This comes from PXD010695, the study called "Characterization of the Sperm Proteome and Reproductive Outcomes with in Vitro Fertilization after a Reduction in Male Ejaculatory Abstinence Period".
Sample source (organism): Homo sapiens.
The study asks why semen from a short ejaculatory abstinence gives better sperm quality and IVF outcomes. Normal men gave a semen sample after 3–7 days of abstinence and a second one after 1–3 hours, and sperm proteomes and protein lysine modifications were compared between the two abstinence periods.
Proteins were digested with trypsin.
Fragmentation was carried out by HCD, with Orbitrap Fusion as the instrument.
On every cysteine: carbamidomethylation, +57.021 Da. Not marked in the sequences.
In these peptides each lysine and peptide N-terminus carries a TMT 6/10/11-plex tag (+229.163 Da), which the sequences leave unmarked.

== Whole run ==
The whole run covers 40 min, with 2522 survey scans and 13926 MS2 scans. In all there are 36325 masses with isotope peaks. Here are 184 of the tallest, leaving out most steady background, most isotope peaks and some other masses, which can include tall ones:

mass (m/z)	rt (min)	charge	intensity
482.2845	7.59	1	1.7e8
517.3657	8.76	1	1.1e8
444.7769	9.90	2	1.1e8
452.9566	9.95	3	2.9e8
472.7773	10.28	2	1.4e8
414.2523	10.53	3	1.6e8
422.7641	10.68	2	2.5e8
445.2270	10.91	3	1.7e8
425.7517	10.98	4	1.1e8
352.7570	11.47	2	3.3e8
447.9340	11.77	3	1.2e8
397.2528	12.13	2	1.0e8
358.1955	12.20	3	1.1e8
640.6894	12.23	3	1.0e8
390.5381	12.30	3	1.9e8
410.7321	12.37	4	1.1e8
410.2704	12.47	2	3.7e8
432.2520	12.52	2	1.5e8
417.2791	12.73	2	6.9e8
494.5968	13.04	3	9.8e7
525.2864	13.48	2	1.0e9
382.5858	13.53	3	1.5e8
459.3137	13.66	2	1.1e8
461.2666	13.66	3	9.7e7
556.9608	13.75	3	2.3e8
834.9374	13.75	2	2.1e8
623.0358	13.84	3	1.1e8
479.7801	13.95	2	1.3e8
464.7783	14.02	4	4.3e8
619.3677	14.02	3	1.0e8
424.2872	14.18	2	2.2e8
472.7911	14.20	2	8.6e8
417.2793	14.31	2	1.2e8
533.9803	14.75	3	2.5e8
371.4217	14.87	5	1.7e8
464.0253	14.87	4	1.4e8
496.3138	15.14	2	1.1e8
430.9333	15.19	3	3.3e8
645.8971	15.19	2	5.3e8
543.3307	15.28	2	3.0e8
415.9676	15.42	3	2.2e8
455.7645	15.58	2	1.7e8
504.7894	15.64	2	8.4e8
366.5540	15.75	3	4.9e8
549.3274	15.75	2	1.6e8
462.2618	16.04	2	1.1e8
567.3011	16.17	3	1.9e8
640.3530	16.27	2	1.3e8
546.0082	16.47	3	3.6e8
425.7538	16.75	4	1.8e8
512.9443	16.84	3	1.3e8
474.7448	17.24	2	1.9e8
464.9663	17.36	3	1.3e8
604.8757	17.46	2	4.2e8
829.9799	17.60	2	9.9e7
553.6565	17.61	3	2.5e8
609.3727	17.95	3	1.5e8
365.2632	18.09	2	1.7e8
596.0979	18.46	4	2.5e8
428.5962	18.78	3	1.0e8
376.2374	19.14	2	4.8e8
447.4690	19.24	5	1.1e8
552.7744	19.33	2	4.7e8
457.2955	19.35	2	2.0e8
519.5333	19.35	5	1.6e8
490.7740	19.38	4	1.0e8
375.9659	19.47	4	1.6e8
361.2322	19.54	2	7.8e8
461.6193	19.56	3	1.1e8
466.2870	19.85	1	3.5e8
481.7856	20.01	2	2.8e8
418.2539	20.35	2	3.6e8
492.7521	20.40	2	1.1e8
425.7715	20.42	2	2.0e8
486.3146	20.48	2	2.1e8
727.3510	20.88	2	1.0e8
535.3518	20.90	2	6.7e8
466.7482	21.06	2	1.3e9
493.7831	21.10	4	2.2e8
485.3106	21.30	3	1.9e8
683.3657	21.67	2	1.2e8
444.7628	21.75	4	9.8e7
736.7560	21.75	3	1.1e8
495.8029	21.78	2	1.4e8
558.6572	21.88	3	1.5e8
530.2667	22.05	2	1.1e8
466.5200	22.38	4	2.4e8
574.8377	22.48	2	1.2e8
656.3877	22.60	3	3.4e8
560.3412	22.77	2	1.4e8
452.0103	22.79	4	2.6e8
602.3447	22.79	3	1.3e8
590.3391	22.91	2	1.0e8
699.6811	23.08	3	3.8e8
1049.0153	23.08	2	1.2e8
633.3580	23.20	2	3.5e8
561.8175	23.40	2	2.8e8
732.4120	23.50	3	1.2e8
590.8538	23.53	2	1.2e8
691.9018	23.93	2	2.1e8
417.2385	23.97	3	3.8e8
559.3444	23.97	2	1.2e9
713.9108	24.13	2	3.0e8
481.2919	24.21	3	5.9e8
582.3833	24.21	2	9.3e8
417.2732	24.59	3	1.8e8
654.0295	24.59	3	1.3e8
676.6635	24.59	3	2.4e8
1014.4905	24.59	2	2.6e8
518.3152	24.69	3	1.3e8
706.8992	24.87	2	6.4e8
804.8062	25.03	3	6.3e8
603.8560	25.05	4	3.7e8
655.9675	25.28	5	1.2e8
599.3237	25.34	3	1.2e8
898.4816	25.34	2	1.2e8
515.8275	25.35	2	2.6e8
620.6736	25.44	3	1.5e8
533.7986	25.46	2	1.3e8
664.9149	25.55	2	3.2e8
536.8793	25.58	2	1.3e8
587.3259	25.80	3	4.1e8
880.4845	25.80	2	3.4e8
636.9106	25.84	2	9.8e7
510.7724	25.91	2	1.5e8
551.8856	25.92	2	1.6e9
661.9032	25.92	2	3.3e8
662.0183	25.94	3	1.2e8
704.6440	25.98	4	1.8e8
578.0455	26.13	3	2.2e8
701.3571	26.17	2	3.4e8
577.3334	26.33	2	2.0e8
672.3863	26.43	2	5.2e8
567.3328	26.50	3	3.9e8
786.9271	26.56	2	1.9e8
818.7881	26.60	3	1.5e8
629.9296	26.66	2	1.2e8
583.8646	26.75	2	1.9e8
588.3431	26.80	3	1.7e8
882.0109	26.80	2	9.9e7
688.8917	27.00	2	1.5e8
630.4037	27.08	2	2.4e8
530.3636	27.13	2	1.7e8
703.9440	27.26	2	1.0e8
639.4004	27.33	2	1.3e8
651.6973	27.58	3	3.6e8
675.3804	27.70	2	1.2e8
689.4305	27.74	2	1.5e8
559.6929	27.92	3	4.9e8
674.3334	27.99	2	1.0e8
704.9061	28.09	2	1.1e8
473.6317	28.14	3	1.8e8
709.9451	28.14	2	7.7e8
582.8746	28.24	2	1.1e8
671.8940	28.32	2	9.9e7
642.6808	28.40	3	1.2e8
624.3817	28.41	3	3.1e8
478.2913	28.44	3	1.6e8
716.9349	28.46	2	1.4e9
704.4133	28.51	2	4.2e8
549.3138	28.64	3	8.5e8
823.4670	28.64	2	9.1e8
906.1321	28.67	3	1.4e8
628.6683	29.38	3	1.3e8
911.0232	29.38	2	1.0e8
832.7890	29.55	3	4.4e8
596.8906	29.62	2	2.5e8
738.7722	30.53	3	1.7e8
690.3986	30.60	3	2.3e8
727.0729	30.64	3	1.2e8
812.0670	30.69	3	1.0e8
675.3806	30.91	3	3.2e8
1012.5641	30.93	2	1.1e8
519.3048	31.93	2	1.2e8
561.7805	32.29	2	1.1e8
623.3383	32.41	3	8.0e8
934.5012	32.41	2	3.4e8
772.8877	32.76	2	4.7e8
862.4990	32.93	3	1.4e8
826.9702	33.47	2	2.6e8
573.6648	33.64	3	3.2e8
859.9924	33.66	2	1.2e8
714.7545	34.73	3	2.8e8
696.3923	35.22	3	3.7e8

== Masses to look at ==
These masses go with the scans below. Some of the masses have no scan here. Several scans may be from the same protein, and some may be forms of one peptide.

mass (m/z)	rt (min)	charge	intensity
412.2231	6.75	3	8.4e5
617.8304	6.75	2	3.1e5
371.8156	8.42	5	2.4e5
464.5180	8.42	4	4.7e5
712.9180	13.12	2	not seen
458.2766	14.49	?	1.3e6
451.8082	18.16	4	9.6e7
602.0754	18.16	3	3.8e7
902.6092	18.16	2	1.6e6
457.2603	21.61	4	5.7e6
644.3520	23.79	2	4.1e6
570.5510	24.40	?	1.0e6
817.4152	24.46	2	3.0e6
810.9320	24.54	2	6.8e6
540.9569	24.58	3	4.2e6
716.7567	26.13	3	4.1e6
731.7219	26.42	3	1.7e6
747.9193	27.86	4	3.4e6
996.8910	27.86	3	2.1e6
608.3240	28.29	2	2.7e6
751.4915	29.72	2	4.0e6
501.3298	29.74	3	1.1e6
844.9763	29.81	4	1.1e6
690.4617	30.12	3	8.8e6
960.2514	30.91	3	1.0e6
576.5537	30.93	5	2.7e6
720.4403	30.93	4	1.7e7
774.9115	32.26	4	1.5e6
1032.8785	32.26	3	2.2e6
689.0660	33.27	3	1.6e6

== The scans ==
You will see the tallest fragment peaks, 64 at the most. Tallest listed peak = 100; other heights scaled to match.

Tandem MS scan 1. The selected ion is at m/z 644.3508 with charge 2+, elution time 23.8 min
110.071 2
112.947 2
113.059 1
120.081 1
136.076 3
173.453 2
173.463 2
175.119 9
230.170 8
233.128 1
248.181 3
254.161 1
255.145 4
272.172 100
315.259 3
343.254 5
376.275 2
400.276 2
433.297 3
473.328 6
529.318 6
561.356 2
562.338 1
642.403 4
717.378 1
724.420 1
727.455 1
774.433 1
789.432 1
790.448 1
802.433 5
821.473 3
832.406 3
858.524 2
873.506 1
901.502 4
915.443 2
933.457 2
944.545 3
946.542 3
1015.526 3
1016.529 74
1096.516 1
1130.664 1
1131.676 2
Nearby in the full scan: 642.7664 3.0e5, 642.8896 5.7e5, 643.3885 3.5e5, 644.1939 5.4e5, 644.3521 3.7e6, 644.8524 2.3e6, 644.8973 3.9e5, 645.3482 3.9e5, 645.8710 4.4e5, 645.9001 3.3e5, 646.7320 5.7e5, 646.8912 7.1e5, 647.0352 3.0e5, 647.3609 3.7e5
Best candidate: no reliable match

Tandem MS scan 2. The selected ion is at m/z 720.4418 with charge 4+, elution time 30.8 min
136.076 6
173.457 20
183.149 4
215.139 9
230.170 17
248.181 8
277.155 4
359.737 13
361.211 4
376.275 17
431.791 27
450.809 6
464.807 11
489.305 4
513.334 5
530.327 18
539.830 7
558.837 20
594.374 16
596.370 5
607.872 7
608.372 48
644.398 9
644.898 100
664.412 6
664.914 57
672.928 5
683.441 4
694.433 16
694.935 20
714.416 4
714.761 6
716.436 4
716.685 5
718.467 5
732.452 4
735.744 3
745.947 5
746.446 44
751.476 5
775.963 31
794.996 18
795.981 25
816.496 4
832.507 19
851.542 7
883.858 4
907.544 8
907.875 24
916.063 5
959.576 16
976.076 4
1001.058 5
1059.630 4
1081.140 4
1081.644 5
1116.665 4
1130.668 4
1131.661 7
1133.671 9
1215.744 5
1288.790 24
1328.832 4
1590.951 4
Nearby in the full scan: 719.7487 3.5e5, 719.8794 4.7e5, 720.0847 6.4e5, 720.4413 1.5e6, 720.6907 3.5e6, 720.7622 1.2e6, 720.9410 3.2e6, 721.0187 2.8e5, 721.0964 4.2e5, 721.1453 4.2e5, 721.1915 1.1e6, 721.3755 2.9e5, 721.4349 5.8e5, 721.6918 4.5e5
Best candidate: MKPLMGVIYVPLTDKEK
Match confidence: 99%
Runners-up: none
From: Protein-L-isoaspartate(D-aspartate) O-methyltransferase (PCMT1, P22061)
Identified fragments: [(376.275, "y1"), (431.791, "y3 2+"), (489.305, "y4 2+"), (539.830, "y5 2+"), (596.370, "y6 2+"), (1288.790, "y7"), (644.898, "y7 2+"), (694.433, "y8 2+"), (775.963, "y9 2+"), (832.507, "y10 2+"), (976.076, "y13 2+"), (1081.140, "y15 2+"), (361.211, "b1"), (718.467, "b2"), (359.737, "b2 2+"), (464.807, "b4 2+"), (530.327, "b5 2+"), (1116.665, "b6"), (558.837, "b6 2+"), (1215.744, "b7"), (608.372, "b7 2+"), (1328.832, "b8"), (664.914, "b8 2+"), (746.446, "b9 2+"), (1590.951, "b10"), (795.981, "b10 2+"), (215.139, "internal-LT"), (277.155, "internal-IY"), (136.076, "immonium Y"), (230.170, "intact tag"), (694.935, "y8 2+ 13C"), (1081.644, "y15 2+ 13C")]

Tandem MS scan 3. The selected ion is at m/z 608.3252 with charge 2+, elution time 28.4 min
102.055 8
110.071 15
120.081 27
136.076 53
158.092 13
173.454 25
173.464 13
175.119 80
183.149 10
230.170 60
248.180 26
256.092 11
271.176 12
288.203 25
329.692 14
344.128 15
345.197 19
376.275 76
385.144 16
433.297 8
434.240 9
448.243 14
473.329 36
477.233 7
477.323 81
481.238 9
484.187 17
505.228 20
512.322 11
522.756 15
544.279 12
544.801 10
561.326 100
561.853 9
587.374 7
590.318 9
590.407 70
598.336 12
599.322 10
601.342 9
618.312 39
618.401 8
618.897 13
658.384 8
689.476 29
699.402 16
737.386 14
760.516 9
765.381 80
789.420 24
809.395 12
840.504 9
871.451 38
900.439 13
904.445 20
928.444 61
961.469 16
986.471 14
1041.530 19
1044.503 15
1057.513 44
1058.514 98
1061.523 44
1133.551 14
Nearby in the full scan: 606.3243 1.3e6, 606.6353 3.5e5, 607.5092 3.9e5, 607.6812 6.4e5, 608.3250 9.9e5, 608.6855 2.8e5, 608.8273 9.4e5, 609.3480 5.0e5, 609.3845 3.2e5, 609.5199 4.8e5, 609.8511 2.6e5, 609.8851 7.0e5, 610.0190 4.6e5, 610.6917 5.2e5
Best candidate: DCLFYLR
Match confidence: 99%
Runners-up: none
From: E3 ubiquitin-protein ligase RNF31 (RNF31, Q96EP0)
Identified fragments: [(175.119, "y1"), (288.203, "y2"), (598.336, "y4"), (871.451, "y6"), (345.197, "b1"), (505.228, "b2"), (618.312, "b3"), (765.381, "b4"), (928.444, "b5"), (1041.530, "b6"), (158.092, "y1-NH3"), (271.176, "y2-NH3"), (434.240, "y3-NH3"), (477.233, "a2"), (590.318, "a3"), (737.386, "a4"), (599.322, "prec-H2O 2+"), (120.081, "immonium F"), (136.076, "immonium Y"), (230.170, "intact tag")]
Another precursor seems to contribute: MSIPMDGTAVITK, charge 3, m/z 608.01; its peaks: y1 376.275, b2 448.243, y2 477.323, b3 561.326, y3 590.407, b4 658.384, y4 689.476, y5 760.516, b5 789.420, b6 904.445, b7 961.469, b9 1133.551

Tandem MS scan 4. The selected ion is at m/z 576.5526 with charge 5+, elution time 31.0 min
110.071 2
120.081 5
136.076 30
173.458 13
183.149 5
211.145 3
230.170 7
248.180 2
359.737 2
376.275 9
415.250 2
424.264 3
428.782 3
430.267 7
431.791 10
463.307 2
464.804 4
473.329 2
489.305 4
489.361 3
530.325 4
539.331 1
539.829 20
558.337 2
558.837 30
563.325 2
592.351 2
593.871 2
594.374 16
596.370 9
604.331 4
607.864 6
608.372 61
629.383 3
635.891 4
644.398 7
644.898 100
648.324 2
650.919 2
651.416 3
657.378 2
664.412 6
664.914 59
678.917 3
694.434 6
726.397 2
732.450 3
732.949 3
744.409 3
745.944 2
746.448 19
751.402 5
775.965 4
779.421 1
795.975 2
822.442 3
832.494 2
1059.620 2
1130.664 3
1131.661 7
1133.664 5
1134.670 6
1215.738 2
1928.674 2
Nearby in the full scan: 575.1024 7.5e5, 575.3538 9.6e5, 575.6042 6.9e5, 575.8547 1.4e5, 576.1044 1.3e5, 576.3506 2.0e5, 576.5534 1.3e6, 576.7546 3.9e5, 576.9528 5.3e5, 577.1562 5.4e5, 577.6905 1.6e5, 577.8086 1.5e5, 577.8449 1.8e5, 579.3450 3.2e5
Same neutral mass as scan 2, at another charge and at about the same time. Recurring here: scan 2's y1, y3 2+, y4 2+, y5 2+, y6 2+, y7 2+, y8 2+ and y9 2+.
Best candidate: MKPLMGVIYVPLTDKEK
Match confidence: 99%
Runners-up: none
From: Protein-L-isoaspartate(D-aspartate) O-methyltransferase (PCMT1, P22061)
Identified fragments: [(376.275, "y1"), (431.791, "y3 2+"), (489.305, "y4 2+"), (539.829, "y5 2+"), (596.370, "y6 2+"), (644.898, "y7 2+"), (430.267, "y7 3+"), (694.434, "y8 2+"), (775.965, "y9 2+"), (359.737, "b2 2+"), (464.804, "b4 2+"), (530.325, "b5 2+"), (558.837, "b6 2+"), (1215.738, "b7"), (608.372, "b7 2+"), (664.914, "b8 2+"), (746.448, "b9 2+"), (795.975, "b10 2+"), (635.891, "y7-H2O 2+"), (183.149, "internal-PL-CO"), (211.145, "internal-PL"), (136.076, "immonium Y"), (230.170, "intact tag")]

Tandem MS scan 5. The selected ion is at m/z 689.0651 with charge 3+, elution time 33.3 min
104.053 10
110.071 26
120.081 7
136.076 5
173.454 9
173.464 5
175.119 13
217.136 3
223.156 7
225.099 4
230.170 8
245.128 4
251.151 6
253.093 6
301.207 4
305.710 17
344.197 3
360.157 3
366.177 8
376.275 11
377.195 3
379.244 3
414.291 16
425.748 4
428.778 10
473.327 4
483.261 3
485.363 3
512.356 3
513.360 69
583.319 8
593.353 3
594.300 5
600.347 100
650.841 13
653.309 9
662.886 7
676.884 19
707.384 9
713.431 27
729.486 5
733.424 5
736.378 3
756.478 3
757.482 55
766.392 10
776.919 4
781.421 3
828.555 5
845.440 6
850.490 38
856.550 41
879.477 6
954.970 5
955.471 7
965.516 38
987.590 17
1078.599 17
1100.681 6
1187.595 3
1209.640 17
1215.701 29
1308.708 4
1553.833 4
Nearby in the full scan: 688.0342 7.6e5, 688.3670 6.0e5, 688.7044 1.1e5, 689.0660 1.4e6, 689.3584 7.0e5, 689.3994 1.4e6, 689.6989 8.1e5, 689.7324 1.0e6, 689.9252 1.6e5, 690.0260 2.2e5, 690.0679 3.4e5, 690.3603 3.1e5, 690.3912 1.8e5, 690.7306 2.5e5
Best candidate: ALVPFVMIDHIPNTIR
Match confidence: 99%
Runners-up: none
From: tRNA (32-2'-O)-methyltransferase regulator THADA (THADA, Q6YHU6)
Identified fragments: [(175.119, "y1"), (600.347, "y5"), (713.431, "y6"), (850.490, "y7"), (425.748, "y7 2+"), (965.516, "y8"), (483.261, "y8 2+"), (1078.599, "y9"), (1209.640, "y10"), (1308.708, "y11"), (776.919, "y13 2+"), (301.207, "b1"), (414.291, "b2"), (513.360, "b3"), (757.482, "b5"), (856.550, "b6"), (987.590, "b7"), (1100.681, "b8"), (1215.701, "b9"), (676.884, "b10 2+"), (733.424, "b11 2+"), (583.319, "y5-NH3"), (485.363, "a3"), (729.486, "a5"), (828.555, "a6"), (217.136, "internal-PF-CO"), (223.156, "internal-HI-CO"), (225.099, "internal-DH-CO"), (245.128, "internal-PF"), (251.151, "internal-HI"), (253.093, "internal-DH"), (344.197, "internal-VPF"), (360.157, "internal-MID"), (366.177, "internal-IDH"), (104.053, "immonium M"), (110.071, "immonium H"), (120.081, "immonium F"), (230.170, "intact tag")]
Another precursor seems to contribute: DRPMEESLLLFEAMR, charge 3, m/z 689.36; its peaks: y3 377.195, y5 653.309, y6 766.392, y7 879.477, b8 1187.595

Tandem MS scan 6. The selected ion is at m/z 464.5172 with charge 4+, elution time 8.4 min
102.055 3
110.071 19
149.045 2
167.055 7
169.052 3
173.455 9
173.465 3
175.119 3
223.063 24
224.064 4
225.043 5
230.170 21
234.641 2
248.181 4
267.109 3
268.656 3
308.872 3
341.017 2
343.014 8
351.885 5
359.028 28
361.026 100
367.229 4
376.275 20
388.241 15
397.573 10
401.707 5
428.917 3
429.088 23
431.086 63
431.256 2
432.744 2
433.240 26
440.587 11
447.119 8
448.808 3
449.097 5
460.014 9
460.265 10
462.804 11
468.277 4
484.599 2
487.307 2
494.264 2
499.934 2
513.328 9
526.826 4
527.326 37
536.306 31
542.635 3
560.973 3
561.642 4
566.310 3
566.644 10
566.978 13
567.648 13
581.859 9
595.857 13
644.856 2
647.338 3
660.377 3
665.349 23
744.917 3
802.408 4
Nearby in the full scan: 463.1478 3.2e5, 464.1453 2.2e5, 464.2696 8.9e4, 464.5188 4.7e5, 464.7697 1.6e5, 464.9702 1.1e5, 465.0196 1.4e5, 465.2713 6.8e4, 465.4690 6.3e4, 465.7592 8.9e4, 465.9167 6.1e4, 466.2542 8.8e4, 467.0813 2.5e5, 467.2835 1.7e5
Best candidate: HTVKEHECK
Match confidence: 99%
Runners-up: none
From: IQ motif and ubiquitin-like domain-containing protein (IQUB, Q8NA54)
Identified fragments: [(376.275, "y1"), (536.306, "y2"), (268.656, "y2 2+"), (665.349, "y3"), (802.408, "y4"), (401.707, "y4 2+"), (644.856, "y6 2+"), (744.917, "y8 2+"), (367.229, "b1"), (468.277, "b2"), (234.641, "b2 2+"), (462.804, "b4 2+"), (308.872, "b4 3+"), (527.326, "b5 2+"), (351.885, "b5 3+"), (595.857, "b6 2+"), (397.573, "b6 3+"), (660.377, "b7 2+"), (440.587, "b7 3+"), (647.338, "y3-H2O"), (460.014, "prec-H2O 4+"), (460.265, "prec-NH3 4+"), (102.055, "immonium E"), (110.071, "immonium H"), (230.170, "intact tag")]

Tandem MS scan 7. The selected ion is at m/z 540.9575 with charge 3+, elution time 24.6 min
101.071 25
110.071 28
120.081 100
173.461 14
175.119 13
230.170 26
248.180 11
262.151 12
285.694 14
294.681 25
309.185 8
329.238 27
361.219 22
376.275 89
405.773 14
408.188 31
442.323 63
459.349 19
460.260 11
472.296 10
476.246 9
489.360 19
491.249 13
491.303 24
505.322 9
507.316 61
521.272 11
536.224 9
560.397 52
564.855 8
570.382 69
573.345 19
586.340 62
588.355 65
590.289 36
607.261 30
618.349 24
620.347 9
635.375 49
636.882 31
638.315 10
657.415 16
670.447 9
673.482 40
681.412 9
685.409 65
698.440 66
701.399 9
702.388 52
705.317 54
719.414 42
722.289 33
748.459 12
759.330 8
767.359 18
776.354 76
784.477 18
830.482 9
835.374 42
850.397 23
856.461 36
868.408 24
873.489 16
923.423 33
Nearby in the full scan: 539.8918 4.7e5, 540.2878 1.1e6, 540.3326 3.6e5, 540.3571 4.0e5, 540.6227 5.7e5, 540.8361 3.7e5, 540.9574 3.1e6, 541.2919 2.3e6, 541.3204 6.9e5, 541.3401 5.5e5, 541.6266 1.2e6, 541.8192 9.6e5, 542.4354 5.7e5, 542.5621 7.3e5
Best candidate: VLQQFADNDVSR
Match confidence: 99%
Runners-up: none
From: Peroxisomal multifunctional enzyme type 2 (HSD17B4, P51659)
Identified fragments: [(175.119, "y1"), (262.151, "y2"), (361.219, "y3"), (476.246, "y4"), (590.289, "y5"), (705.317, "y6"), (776.354, "y7"), (923.423, "y8"), (329.238, "b1"), (442.323, "b2"), (570.382, "b3"), (698.440, "b4"), (759.330, "y7-NH3"), (681.412, "b4-NH3"), (670.447, "a4"), (101.071, "immonium Q"), (120.081, "immonium F"), (230.170, "intact tag")]
Another precursor seems to contribute: IENVVLDANCSR, charge 3, m/z 540.29; its peaks: b2 472.296, y4 536.224, b3 586.340, y5 607.261, b4 685.409, y6 722.289, b5 784.477, y7 835.374

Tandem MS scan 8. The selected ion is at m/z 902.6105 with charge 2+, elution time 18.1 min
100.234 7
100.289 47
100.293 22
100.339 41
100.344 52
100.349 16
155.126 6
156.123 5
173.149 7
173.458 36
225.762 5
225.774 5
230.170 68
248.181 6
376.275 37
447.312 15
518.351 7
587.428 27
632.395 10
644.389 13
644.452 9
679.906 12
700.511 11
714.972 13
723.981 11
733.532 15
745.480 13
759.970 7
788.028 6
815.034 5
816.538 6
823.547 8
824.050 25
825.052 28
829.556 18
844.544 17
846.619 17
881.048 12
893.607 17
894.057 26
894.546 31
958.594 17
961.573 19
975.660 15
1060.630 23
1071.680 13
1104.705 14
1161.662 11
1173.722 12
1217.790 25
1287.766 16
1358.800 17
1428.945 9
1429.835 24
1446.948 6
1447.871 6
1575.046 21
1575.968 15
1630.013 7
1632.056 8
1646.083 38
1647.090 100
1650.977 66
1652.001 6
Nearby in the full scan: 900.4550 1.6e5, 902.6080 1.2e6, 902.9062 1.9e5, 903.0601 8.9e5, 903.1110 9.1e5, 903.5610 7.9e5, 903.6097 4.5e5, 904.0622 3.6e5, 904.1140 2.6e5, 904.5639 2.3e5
Best candidate: KIEELKK
Match confidence: 90%
Runners-up: none
From: Ankyrin repeat and KH domain-containing protein 1 (ANKHD1, Q8IWZ3) (or a close relative)
Identified fragments: [(376.275, "y1"), (733.532, "y2"), (846.619, "y3"), (975.660, "y4"), (1104.705, "y5"), (1217.790, "y6"), (587.428, "b1"), (700.511, "b2"), (829.556, "b3"), (958.594, "b4"), (1071.680, "b5"), (1428.945, "b6"), (714.972, "b6 2+"), (893.607, "prec-H2O 2+"), (230.170, "intact tag")]

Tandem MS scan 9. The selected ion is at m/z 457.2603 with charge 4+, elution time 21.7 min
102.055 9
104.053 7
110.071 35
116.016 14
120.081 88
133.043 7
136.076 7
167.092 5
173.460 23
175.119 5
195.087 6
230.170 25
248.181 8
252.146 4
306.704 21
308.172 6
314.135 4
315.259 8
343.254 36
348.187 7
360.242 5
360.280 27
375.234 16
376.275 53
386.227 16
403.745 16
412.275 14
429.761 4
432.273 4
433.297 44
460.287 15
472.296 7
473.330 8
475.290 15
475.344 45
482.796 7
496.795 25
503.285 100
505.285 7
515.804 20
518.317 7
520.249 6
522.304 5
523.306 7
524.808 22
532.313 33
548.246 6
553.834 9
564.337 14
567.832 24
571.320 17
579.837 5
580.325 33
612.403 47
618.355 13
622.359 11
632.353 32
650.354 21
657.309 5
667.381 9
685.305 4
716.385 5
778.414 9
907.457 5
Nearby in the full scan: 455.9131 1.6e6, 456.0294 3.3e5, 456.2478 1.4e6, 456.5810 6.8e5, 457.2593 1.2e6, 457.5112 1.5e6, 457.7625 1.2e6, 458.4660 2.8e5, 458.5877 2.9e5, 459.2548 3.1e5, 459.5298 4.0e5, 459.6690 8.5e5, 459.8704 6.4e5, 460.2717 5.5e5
Best candidate: LCFQELGHHVK
Match confidence: 99%
Runners-up: none
From: Klotho (KL, Q9UEF7)
Identified fragments: [(376.275, "y1"), (475.344, "y2"), (612.403, "y3"), (306.704, "y3 2+"), (375.234, "y4 2+"), (403.745, "y5 2+"), (460.287, "y6 2+"), (524.808, "y7 2+"), (343.254, "b1"), (503.285, "b2"), (650.354, "b3"), (778.414, "b4"), (907.457, "b5"), (515.804, "y7-H2O 2+"), (579.837, "y8-H2O 2+"), (580.325, "y8-NH3 2+"), (315.259, "a1"), (475.290, "a2"), (622.359, "a3"), (167.092, "internal-GH-CO"), (195.087, "internal-GH"), (308.172, "internal-LGH"), (102.055, "immonium E"), (110.071, "immonium H"), (120.081, "immonium F"), (133.043, "immonium C(cam)"), (230.170, "intact tag")]

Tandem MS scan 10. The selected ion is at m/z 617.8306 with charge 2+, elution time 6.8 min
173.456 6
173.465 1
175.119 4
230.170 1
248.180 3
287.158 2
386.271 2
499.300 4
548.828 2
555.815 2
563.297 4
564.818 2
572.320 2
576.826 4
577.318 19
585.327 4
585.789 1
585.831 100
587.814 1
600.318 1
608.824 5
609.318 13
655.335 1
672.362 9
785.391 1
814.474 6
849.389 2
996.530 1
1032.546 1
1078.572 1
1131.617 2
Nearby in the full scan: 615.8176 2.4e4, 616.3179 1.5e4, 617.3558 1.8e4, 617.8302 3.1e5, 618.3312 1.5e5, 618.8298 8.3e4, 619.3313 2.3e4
Best candidate: RGNDAVM(+15.99)AR
Match confidence: 90%
Runners-up: none
From: Cytoplasmic aconitate hydratase (ACO1, P21399)
Identified fragments: [(175.119, "y1"), (563.297, "y5"), (849.389, "y8"), (386.271, "b1"), (672.362, "b4"), (499.300, "y5-CH4SO"), (785.391, "y8-CH4SO"), (655.335, "b4-NH3"), (585.831, "prec-CH4SO 2+"), (608.824, "prec-H2O 2+"), (609.318, "prec-NH3 2+"), (230.170, "intact tag")]

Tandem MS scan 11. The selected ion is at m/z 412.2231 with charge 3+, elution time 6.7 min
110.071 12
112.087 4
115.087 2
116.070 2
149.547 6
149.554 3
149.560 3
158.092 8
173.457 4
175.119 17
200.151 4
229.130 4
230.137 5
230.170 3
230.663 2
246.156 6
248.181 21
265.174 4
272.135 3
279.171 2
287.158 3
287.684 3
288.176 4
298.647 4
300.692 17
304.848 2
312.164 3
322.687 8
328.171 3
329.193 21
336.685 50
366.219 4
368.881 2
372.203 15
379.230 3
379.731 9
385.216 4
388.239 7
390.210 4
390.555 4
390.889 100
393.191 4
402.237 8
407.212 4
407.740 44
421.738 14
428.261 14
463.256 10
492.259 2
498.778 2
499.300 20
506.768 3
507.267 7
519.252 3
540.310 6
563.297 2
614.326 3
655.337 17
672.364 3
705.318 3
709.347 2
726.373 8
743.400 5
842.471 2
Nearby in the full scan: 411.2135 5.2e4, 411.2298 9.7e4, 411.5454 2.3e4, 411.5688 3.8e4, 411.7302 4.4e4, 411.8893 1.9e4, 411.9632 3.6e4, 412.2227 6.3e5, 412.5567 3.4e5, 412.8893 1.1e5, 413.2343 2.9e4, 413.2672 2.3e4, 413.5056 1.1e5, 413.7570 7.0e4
Same neutral mass as scan 10, in a different charge state and at about the same time. Shared peaks include that scan's b4, y1 and y5.
Best candidate: RGNDAVM(+15.99)AR
Match confidence: 99%
Runners-up: none
From: Cytoplasmic aconitate hydratase (ACO1, P21399)
Identified fragments: [(175.119, "y1"), (246.156, "y2"), (393.191, "y3"), (492.259, "y4"), (563.297, "y5"), (279.171, "b3 2+"), (672.364, "b4"), (336.685, "b4 2+"), (743.400, "b5"), (372.203, "b5 2+"), (842.471, "b6"), (421.738, "b6 2+"), (158.092, "y1-NH3"), (229.130, "y2-NH3"), (329.193, "y3-CH4SO"), (428.261, "y4-CH4SO"), (499.300, "y5-CH4SO"), (614.326, "y6-CH4SO"), (540.310, "b3-NH3"), (655.337, "b4-NH3"), (328.171, "b4-NH3 2+"), (726.373, "b5-NH3"), (390.889, "prec-CH4SO 3+"), (112.087, "immonium R-NH3"), (230.170, "intact tag")]

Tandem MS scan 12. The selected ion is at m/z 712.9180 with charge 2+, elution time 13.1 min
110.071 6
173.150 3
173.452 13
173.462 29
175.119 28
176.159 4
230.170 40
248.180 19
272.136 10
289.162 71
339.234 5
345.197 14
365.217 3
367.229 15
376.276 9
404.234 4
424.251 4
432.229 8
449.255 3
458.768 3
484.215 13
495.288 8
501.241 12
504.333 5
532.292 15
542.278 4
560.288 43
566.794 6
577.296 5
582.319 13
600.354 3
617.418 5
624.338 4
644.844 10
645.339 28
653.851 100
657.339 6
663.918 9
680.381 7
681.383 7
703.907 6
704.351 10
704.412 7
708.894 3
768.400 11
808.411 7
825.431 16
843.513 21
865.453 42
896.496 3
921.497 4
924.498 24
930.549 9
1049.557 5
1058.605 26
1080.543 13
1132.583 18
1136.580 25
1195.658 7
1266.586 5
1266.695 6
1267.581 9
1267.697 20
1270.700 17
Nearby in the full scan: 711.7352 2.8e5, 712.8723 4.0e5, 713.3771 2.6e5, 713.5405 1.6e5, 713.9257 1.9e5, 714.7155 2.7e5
Best candidate: HGASPELQK
Match confidence: 99%
Runners-up: none
From: Peroxisomal membrane protein 11B (PEX11B, O96011)
Identified fragments: [(376.276, "y1"), (504.333, "y2"), (617.418, "y3"), (843.513, "y5"), (930.549, "y6"), (1058.605, "y8"), (367.229, "b1"), (424.251, "b2"), (495.288, "b3"), (582.319, "b4"), (808.411, "b6"), (921.497, "b7"), (1049.557, "b8"), (365.217, "y4-NH3 2+"), (339.234, "a1"), (703.907, "prec-H2O 2+"), (110.071, "immonium H"), (230.170, "intact tag"), (704.412, "prec-H2O 2+ 13C")]

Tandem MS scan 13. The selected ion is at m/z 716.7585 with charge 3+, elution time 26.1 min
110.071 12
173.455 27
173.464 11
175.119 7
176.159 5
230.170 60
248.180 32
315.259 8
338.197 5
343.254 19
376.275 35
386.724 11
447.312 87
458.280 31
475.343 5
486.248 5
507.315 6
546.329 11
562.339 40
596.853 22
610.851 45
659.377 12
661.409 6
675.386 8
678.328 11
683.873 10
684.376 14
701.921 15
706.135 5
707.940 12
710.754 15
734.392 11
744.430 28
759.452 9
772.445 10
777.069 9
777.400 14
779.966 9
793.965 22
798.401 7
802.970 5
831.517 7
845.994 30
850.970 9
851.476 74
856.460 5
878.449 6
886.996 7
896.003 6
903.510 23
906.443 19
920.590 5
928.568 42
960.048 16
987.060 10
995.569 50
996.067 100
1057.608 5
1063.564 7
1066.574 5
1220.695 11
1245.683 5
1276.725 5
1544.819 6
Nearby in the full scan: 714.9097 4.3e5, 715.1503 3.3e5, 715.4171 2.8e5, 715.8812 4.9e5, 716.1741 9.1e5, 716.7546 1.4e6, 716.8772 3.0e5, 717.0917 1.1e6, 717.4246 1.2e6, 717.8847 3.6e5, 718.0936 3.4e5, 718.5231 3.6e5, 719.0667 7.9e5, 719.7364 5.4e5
Best candidate: IDFEKEPLGVN(+0.98)AK
Match confidence: 99%
Runners-up: none
From: Cytoplasmic aconitate hydratase (ACO1, P21399)
Identified fragments: [(376.275, "y1"), (447.312, "y2"), (562.339, "y3"), (661.409, "y4"), (831.517, "y6"), (928.568, "y7"), (1057.608, "y8"), (707.940, "y9 2+"), (845.994, "y11 2+"), (903.510, "y12 2+"), (343.254, "b1"), (458.280, "b2"), (734.392, "b4"), (546.329, "b5 2+"), (1220.695, "b6"), (610.851, "b6 2+"), (659.377, "b7 2+"), (744.430, "b9 2+"), (793.965, "b10 2+"), (851.476, "b11 2+"), (886.996, "b12 2+"), (315.259, "a1"), (710.754, "prec-H2O 3+"), (230.170, "intact tag")]

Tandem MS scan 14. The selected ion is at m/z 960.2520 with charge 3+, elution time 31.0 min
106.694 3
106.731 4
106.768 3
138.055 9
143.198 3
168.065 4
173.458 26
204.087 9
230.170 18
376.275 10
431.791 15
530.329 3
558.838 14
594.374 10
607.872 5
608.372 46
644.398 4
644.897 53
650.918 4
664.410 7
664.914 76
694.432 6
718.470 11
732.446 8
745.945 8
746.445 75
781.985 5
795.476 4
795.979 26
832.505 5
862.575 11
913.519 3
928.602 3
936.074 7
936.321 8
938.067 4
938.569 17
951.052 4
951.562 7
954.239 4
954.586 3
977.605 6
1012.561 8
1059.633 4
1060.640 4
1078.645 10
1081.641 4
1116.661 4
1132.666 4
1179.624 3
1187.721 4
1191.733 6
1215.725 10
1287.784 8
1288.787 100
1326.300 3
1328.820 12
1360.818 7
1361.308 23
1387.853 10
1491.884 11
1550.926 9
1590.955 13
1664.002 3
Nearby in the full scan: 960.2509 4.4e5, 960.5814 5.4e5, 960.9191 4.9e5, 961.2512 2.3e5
The same neutral mass as scan 2, in a different charge state and at about the same time. Recurring here: scan 2's b10, b10 2+, y1, y3 2+, y7, y7 2+, y8 2+ and y10 2+.
Best candidate: MKPLMGVIYVPLTDKEK
Match confidence: 99%
Runners-up: none
From: Protein-L-isoaspartate(D-aspartate) O-methyltransferase (PCMT1, P22061)
Identified fragments: [(376.275, "y1"), (862.575, "y3"), (431.791, "y3 2+"), (977.605, "y4"), (1078.645, "y5"), (1191.733, "y6"), (1288.787, "y7"), (644.897, "y7 2+"), (1387.853, "y8"), (694.432, "y8 2+"), (1550.926, "y9"), (1664.002, "y10"), (832.505, "y10 2+"), (718.470, "b2"), (928.602, "b4"), (1059.633, "b5"), (530.329, "b5 2+"), (1116.661, "b6"), (558.838, "b6 2+"), (1215.725, "b7"), (608.372, "b7 2+"), (1328.820, "b8"), (664.914, "b8 2+"), (1491.884, "b9"), (746.445, "b9 2+"), (1590.955, "b10"), (795.979, "b10 2+"), (951.562, "b13 2+"), (1187.721, "b15 2+"), (1060.640, "y5-H2O"), (954.239, "prec-H2O 3+"), (913.519, "internal-PLTDKE"), (230.170, "intact tag")]

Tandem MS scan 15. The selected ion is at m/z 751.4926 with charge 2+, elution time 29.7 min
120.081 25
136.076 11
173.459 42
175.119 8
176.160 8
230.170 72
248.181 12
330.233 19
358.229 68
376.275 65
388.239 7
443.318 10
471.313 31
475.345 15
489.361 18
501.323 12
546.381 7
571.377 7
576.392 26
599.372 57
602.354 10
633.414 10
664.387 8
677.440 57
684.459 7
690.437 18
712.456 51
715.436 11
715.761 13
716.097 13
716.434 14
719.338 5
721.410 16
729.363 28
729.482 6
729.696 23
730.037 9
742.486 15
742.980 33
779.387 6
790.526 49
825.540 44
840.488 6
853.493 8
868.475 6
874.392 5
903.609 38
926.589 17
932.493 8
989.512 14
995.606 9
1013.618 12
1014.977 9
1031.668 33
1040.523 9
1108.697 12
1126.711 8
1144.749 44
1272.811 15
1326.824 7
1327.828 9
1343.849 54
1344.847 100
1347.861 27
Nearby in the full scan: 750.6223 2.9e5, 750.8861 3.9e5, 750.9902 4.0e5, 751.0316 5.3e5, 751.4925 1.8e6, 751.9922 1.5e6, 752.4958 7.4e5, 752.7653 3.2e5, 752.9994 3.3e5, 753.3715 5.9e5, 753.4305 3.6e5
Best candidate: QLQLITSLK
Match confidence: 99%
Runners-up: none
From: Shootin-1 (SHTN1, A0MZ66)
Identified fragments: [(376.275, "y1"), (489.361, "y2"), (576.392, "y3"), (677.440, "y4"), (790.526, "y5"), (903.609, "y6"), (1031.668, "y7"), (1144.749, "y8"), (358.229, "b1"), (471.313, "b2"), (599.372, "b3"), (712.456, "b4"), (825.540, "b5"), (926.589, "b6"), (1013.618, "b7"), (1126.711, "b8"), (995.606, "b7-H2O"), (1108.697, "b8-H2O"), (330.233, "a1"), (443.318, "a2"), (571.377, "a3"), (684.459, "a4"), (742.486, "prec-H2O 2+"), (742.980, "prec-NH3 2+"), (230.170, "intact tag")]

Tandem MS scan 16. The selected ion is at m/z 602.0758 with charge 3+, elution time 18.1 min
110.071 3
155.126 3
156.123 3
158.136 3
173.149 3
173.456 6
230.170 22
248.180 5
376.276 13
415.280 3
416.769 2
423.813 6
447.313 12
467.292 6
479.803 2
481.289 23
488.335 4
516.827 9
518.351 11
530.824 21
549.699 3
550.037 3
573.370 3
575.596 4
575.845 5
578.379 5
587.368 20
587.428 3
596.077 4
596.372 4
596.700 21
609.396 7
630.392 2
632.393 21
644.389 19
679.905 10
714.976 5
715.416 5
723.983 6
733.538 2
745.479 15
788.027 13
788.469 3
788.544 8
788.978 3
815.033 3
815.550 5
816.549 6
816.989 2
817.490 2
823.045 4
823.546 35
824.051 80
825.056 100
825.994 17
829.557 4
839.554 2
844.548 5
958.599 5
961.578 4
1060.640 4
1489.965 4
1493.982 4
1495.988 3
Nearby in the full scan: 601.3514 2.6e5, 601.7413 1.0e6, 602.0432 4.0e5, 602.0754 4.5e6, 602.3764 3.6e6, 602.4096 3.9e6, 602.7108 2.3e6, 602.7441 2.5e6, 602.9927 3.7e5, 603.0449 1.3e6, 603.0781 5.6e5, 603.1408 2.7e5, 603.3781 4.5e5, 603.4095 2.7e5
The same neutral mass as scan 8, at another charge and at about the same time. The peaks in common include scan 8's b1, b3, b4, b6 2+, y1 and y2.
Best candidate: KIEELKK
Match confidence: 80%
Runners-up: none
From: Ankyrin repeat and KH domain-containing protein 1 (ANKHD1, Q8IWZ3) (or a close relative), if the peptide is right
Identified fragments: [(376.276, "y1"), (733.538, "y2"), (423.813, "y3 2+"), (488.335, "y4 2+"), (609.396, "y6 2+"), (587.428, "b1"), (829.557, "b3"), (415.280, "b3 2+"), (958.599, "b4"), (479.803, "b4 2+"), (714.976, "b6 2+"), (596.077, "prec-H2O 3+"), (230.170, "intact tag")]

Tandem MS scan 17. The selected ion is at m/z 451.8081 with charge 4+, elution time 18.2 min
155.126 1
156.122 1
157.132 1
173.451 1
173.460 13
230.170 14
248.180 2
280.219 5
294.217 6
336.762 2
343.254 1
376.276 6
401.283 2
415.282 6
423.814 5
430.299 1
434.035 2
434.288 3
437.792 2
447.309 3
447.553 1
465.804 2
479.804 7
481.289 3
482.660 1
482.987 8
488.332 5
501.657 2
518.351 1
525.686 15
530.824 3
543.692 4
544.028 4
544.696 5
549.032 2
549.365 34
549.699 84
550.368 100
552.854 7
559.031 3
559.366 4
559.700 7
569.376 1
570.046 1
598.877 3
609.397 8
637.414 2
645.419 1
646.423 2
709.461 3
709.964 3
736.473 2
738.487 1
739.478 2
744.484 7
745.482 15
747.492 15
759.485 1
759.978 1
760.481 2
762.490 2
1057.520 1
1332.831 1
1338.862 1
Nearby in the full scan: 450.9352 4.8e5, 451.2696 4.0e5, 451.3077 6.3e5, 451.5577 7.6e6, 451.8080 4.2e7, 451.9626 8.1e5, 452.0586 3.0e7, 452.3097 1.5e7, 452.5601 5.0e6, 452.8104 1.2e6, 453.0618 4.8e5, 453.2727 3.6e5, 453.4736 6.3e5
Best candidate: KIEELKK
Match confidence: 60%
Runners-up: KLEEKLK (prob. 20%)
From: Ankyrin repeat and KH domain-containing protein 1 (ANKHD1, Q8IWZ3) (or a close relative), if the peptide is right
Identified fragments (top candidate): [(376.276, "y1"), (423.814, "y3 2+"), (488.332, "y4 2+"), (552.854, "y5 2+"), (609.397, "y6 2+"), (294.217, "b1 2+"), (415.282, "b3 2+"), (479.804, "b4 2+"), (447.309, "prec-H2O 4+"), (447.553, "prec-NH3 4+"), (230.170, "intact tag")]

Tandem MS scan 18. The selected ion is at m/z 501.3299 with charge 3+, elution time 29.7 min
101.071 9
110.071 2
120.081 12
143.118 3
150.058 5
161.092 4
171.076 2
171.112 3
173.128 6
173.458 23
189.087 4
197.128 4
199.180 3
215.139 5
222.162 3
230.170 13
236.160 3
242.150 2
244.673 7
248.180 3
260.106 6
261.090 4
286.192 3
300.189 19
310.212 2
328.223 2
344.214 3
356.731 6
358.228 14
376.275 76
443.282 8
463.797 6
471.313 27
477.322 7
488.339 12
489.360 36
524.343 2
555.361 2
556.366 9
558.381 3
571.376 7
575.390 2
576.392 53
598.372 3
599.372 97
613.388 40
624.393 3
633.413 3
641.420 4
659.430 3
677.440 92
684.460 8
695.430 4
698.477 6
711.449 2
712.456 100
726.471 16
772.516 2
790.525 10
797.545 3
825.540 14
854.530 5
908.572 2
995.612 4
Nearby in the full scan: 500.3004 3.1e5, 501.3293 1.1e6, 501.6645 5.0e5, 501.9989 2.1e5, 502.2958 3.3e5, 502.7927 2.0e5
Same neutral mass as scan 15, in a different charge state and at about the same time. Recurring here: scan 15's b3, b4, b5, y1, y2, y3, y4 and y5.
Best candidate: QLQLITSLK
Match confidence: 99%
Runners-up: none
From: Shootin-1 (SHTN1, A0MZ66)
Identified fragments: [(376.275, "y1"), (489.360, "y2"), (576.392, "y3"), (677.440, "y4"), (790.525, "y5"), (358.228, "b1"), (471.313, "b2"), (599.372, "b3"), (712.456, "b4"), (825.540, "b5"), (558.381, "y3-H2O"), (659.430, "y4-H2O"), (772.516, "y5-H2O"), (695.430, "b4-NH3"), (908.572, "b6-H2O"), (995.612, "b7-H2O"), (571.376, "a3"), (684.460, "a4"), (797.545, "a5"), (161.092, "internal-TS-CO"), (171.076, "internal-TS-H2O"), (189.087, "internal-TS"), (197.128, "internal-IT-H2O"), (215.139, "internal-IT"), (242.150, "internal-LQ"), (310.212, "internal-LIT-H2O"), (328.223, "internal-LIT"), (101.071, "immonium Q"), (230.170, "intact tag")]

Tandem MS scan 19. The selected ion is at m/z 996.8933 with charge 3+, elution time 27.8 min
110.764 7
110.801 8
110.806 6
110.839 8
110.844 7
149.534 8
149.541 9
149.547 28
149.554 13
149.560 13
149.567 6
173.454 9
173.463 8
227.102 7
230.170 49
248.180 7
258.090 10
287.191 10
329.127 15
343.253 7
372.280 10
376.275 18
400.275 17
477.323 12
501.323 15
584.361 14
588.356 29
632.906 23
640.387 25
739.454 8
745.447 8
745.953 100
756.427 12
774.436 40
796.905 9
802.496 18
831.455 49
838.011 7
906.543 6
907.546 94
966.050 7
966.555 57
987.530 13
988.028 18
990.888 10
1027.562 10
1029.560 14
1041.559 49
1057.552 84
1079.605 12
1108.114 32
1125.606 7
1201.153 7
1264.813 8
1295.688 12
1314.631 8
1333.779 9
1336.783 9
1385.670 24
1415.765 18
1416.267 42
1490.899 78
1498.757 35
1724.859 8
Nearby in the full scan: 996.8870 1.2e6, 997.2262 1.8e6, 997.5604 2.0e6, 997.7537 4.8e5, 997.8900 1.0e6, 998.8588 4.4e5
Best candidate: GITSWGPEPCALPEKPAVYTK
Match confidence: 99%
Runners-up: none
From: Kallikrein-2 (KLK2, P20151)
Identified fragments: [(376.275, "y1"), (477.323, "y2"), (640.387, "y3"), (739.454, "y4"), (907.546, "y6"), (1264.813, "y7"), (632.906, "y7 2+"), (1490.899, "y9"), (745.953, "y9 2+"), (802.496, "y10 2+"), (838.011, "y11 2+"), (966.555, "y13 2+"), (1079.605, "y15 2+"), (1108.114, "y16 2+"), (1201.153, "y17 2+"), (287.191, "b1"), (400.275, "b2"), (501.323, "b3"), (588.356, "b4"), (774.436, "b5"), (831.455, "b6"), (1057.552, "b8"), (1314.631, "b10"), (1385.670, "b11"), (1498.757, "b12"), (1724.859, "b14"), (1041.559, "b15 2+"), (1125.606, "b17 2+"), (756.427, "b5-H2O"), (372.280, "a2"), (1029.560, "a8"), (990.888, "prec-H2O 3+"), (227.102, "internal-PE"), (258.090, "internal-PC"), (329.127, "internal-PCA"), (584.361, "internal-PEK"), (230.170, "intact tag")]

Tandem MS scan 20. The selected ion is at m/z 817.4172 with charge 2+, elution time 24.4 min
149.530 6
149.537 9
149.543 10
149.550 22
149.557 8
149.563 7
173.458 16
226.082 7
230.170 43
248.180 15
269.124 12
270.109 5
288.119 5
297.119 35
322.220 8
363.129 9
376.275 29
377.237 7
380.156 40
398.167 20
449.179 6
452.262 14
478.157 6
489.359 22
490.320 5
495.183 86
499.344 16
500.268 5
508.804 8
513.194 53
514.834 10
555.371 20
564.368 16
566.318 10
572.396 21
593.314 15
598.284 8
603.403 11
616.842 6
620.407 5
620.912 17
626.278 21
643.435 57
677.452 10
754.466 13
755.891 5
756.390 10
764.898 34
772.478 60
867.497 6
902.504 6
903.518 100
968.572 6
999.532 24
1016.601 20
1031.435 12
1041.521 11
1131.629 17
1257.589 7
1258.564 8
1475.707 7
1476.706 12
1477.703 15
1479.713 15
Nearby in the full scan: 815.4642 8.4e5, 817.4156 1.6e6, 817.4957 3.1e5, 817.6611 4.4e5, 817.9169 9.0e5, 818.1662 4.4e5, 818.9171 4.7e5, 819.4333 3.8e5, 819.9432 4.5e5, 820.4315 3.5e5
Best candidate: FTDYCDLNK
Match confidence: 90%
Runners-up: none
From: SPARC-related modular calcium-binding protein 1 (SMOC1, Q9H4F8)
Identified fragments: [(376.275, "y1"), (490.320, "y2"), (603.403, "y3"), (1041.521, "y6"), (1257.589, "y8"), (377.237, "b1"), (593.314, "b3"), (1031.435, "b6"), (1258.564, "b8"), (230.170, "intact tag")]

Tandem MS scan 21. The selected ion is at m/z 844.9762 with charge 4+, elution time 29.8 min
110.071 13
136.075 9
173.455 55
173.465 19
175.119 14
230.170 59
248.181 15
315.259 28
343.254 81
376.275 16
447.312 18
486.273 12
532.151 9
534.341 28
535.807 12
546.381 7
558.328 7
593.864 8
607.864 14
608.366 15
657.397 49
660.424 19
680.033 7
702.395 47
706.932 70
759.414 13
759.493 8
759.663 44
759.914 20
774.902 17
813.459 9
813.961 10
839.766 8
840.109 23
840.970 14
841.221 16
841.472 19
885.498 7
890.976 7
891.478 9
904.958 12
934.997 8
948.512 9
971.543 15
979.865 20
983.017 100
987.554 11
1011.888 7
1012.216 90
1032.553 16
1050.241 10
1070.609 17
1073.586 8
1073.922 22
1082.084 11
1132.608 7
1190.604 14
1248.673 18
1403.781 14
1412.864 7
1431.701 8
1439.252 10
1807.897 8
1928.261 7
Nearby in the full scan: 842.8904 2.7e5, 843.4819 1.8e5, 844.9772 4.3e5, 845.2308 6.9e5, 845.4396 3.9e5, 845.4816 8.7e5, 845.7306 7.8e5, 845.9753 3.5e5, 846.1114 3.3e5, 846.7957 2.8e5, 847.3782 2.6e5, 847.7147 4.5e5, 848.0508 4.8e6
Best candidate: not identified

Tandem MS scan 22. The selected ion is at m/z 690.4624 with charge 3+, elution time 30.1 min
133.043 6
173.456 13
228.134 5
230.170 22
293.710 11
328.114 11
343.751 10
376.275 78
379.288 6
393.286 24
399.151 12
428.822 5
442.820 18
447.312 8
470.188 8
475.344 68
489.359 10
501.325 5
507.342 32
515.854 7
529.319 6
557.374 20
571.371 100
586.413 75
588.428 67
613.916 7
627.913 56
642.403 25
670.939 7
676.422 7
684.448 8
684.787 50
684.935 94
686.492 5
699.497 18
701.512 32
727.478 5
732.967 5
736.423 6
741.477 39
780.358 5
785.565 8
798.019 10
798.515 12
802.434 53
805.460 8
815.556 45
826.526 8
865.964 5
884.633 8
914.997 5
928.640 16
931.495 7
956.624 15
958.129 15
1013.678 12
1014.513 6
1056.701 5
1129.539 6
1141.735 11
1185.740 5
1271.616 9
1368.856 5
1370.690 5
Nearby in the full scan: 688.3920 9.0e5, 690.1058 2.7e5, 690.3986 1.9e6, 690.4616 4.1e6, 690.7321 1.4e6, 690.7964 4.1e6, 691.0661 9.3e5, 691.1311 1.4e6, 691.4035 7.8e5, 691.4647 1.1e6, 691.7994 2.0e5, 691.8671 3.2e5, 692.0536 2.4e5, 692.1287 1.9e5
Best candidate: KVVVEQLNLLVK
Match confidence: 99%
Runners-up: none
From: Mannose-6-phosphate isomerase (MPI, P34949)
Identified fragments: [(376.275, "y1"), (475.344, "y2"), (588.428, "y3"), (701.512, "y4"), (815.556, "y5"), (928.640, "y6"), (1056.701, "y7"), (1185.740, "y8"), (686.492, "b2"), (343.751, "b2 2+"), (785.565, "b3"), (393.286, "b3 2+"), (884.633, "b4"), (442.820, "b4 2+"), (1013.678, "b5"), (507.342, "b5 2+"), (1141.735, "b6"), (571.371, "b6 2+"), (627.913, "b7 2+"), (1368.856, "b8"), (684.935, "b8 2+"), (741.477, "b9 2+"), (798.019, "b10 2+"), (676.422, "b8-NH3 2+"), (732.967, "b9-NH3 2+"), (684.787, "prec-NH3 3+"), (228.134, "internal-LN"), (230.170, "intact tag"), (798.515, "b10 2+ 13C")]
Another precursor seems to contribute: ELGICPDDAAVIPIK, charge 3, m/z 690.40; its peaks: y2 489.359, b3 529.319, y3 586.413, b4 642.403, y4 699.497, b5 802.434, b7 1014.513, b8 1129.539, b10 1271.616, b11 1370.690

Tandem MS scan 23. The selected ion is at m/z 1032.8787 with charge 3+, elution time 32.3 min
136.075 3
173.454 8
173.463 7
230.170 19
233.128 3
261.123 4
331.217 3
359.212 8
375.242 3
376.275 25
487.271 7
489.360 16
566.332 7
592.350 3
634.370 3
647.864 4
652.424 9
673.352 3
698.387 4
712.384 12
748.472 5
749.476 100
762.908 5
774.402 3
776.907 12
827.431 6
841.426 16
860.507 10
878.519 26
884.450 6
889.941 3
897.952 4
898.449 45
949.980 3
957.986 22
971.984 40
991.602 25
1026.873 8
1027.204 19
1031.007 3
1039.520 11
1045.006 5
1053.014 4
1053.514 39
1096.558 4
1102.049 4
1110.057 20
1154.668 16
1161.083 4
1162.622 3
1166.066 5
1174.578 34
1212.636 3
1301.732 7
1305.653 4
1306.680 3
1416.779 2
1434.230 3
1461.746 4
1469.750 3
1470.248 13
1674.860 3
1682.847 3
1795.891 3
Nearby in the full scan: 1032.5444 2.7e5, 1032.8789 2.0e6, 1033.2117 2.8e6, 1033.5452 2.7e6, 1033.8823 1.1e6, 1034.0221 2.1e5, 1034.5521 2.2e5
Best candidate: EQWTKYEEENFYLEPYLK
Match confidence: 99%
Runners-up: none
From: Cytochrome b-c1 complex subunit 7 (UQCRB, P14927)
Identified fragments: [(376.275, "y1"), (489.360, "y2"), (652.424, "y3"), (749.476, "y4"), (375.242, "y4 2+"), (878.519, "y5"), (991.602, "y6"), (1154.668, "y7"), (1301.732, "y8"), (1212.636, "y15 2+"), (359.212, "b1"), (487.271, "b2"), (673.352, "b3"), (774.402, "b4"), (566.332, "b5 2+"), (647.864, "b6 2+"), (712.384, "b7 2+"), (776.907, "b8 2+"), (841.426, "b9 2+"), (1795.891, "b10"), (898.449, "b10 2+"), (971.984, "b11 2+"), (1053.514, "b12 2+"), (1110.057, "b13 2+"), (1174.578, "b14 2+"), (860.507, "y5-H2O"), (889.941, "b10-NH3 2+"), (1045.006, "b12-NH3 2+"), (1166.066, "b14-NH3 2+"), (331.217, "a1"), (1026.873, "prec-H2O 3+"), (1027.204, "prec-NH3 3+"), (233.128, "internal-PY-CO"), (261.123, "internal-PY"), (136.075, "immonium Y"), (230.170, "intact tag")]

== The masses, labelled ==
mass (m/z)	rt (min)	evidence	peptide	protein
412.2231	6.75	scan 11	RGNDAVM(+15.99)AR	ACO1
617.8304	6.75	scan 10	RGNDAVM(+15.99)AR	ACO1
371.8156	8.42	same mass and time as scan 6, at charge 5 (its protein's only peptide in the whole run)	HTVKEHECK	IQUB (rests on one peptide)
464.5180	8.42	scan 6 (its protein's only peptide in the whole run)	HTVKEHECK	IQUB (rests on one peptide)
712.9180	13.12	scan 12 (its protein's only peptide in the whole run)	HGASPELQK	PEX11B (rests on one peptide)
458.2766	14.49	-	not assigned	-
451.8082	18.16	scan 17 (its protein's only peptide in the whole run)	KIEELKK (uncertain)	ANKHD1 (or a close relative), if the peptide is right (rests on one peptide)
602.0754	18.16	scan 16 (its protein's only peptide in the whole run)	KIEELKK (uncertain)	ANKHD1 (or a close relative), if the peptide is right (rests on one peptide)
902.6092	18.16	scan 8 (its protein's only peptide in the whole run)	KIEELKK	ANKHD1 (or a close relative) (rests on one peptide)
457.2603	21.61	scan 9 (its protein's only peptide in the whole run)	LCFQELGHHVK	KL (rests on one peptide)
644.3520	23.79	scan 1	not assigned	-
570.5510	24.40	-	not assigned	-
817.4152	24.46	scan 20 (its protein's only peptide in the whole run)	FTDYCDLNK	SMOC1 (rests on one peptide)
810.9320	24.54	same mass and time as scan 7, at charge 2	VLQQFADNDVSR	HSD17B4
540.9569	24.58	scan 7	VLQQFADNDVSR	HSD17B4
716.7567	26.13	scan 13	IDFEKEPLGVN(+0.98)AK	ACO1
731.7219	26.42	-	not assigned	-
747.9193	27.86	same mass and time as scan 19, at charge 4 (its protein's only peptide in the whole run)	GITSWGPEPCALPEKPAVYTK	KLK2 (rests on one peptide)
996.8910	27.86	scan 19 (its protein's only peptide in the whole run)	GITSWGPEPCALPEKPAVYTK	KLK2 (rests on one peptide)
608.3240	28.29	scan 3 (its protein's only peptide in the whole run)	DCLFYLR	RNF31 (rests on one peptide)
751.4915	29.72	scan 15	QLQLITSLK	SHTN1
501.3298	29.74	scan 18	QLQLITSLK	SHTN1
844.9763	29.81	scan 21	not assigned	-
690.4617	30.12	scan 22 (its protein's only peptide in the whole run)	KVVVEQLNLLVK	MPI (rests on one peptide)
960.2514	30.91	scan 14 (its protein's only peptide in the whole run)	MKPLMGVIYVPLTDKEK	PCMT1 (rests on one peptide)
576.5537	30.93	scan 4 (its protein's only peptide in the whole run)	MKPLMGVIYVPLTDKEK	PCMT1 (rests on one peptide)
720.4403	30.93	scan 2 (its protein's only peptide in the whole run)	MKPLMGVIYVPLTDKEK	PCMT1 (rests on one peptide)
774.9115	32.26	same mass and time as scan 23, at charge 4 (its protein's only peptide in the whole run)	EQWTKYEEENFYLEPYLK	UQCRB (rests on one peptide)
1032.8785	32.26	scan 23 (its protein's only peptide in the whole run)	EQWTKYEEENFYLEPYLK	UQCRB (rests on one peptide)
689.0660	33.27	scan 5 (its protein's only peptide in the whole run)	ALVPFVMIDHIPNTIR	THADA (rests on one peptide)

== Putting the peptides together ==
- Scans 10, 11 and 13: 2 peptides of Cytoplasmic aconitate hydratase (ACO1, P21399). These scans cover residues 568-580 and 713-721 of its 889 residues.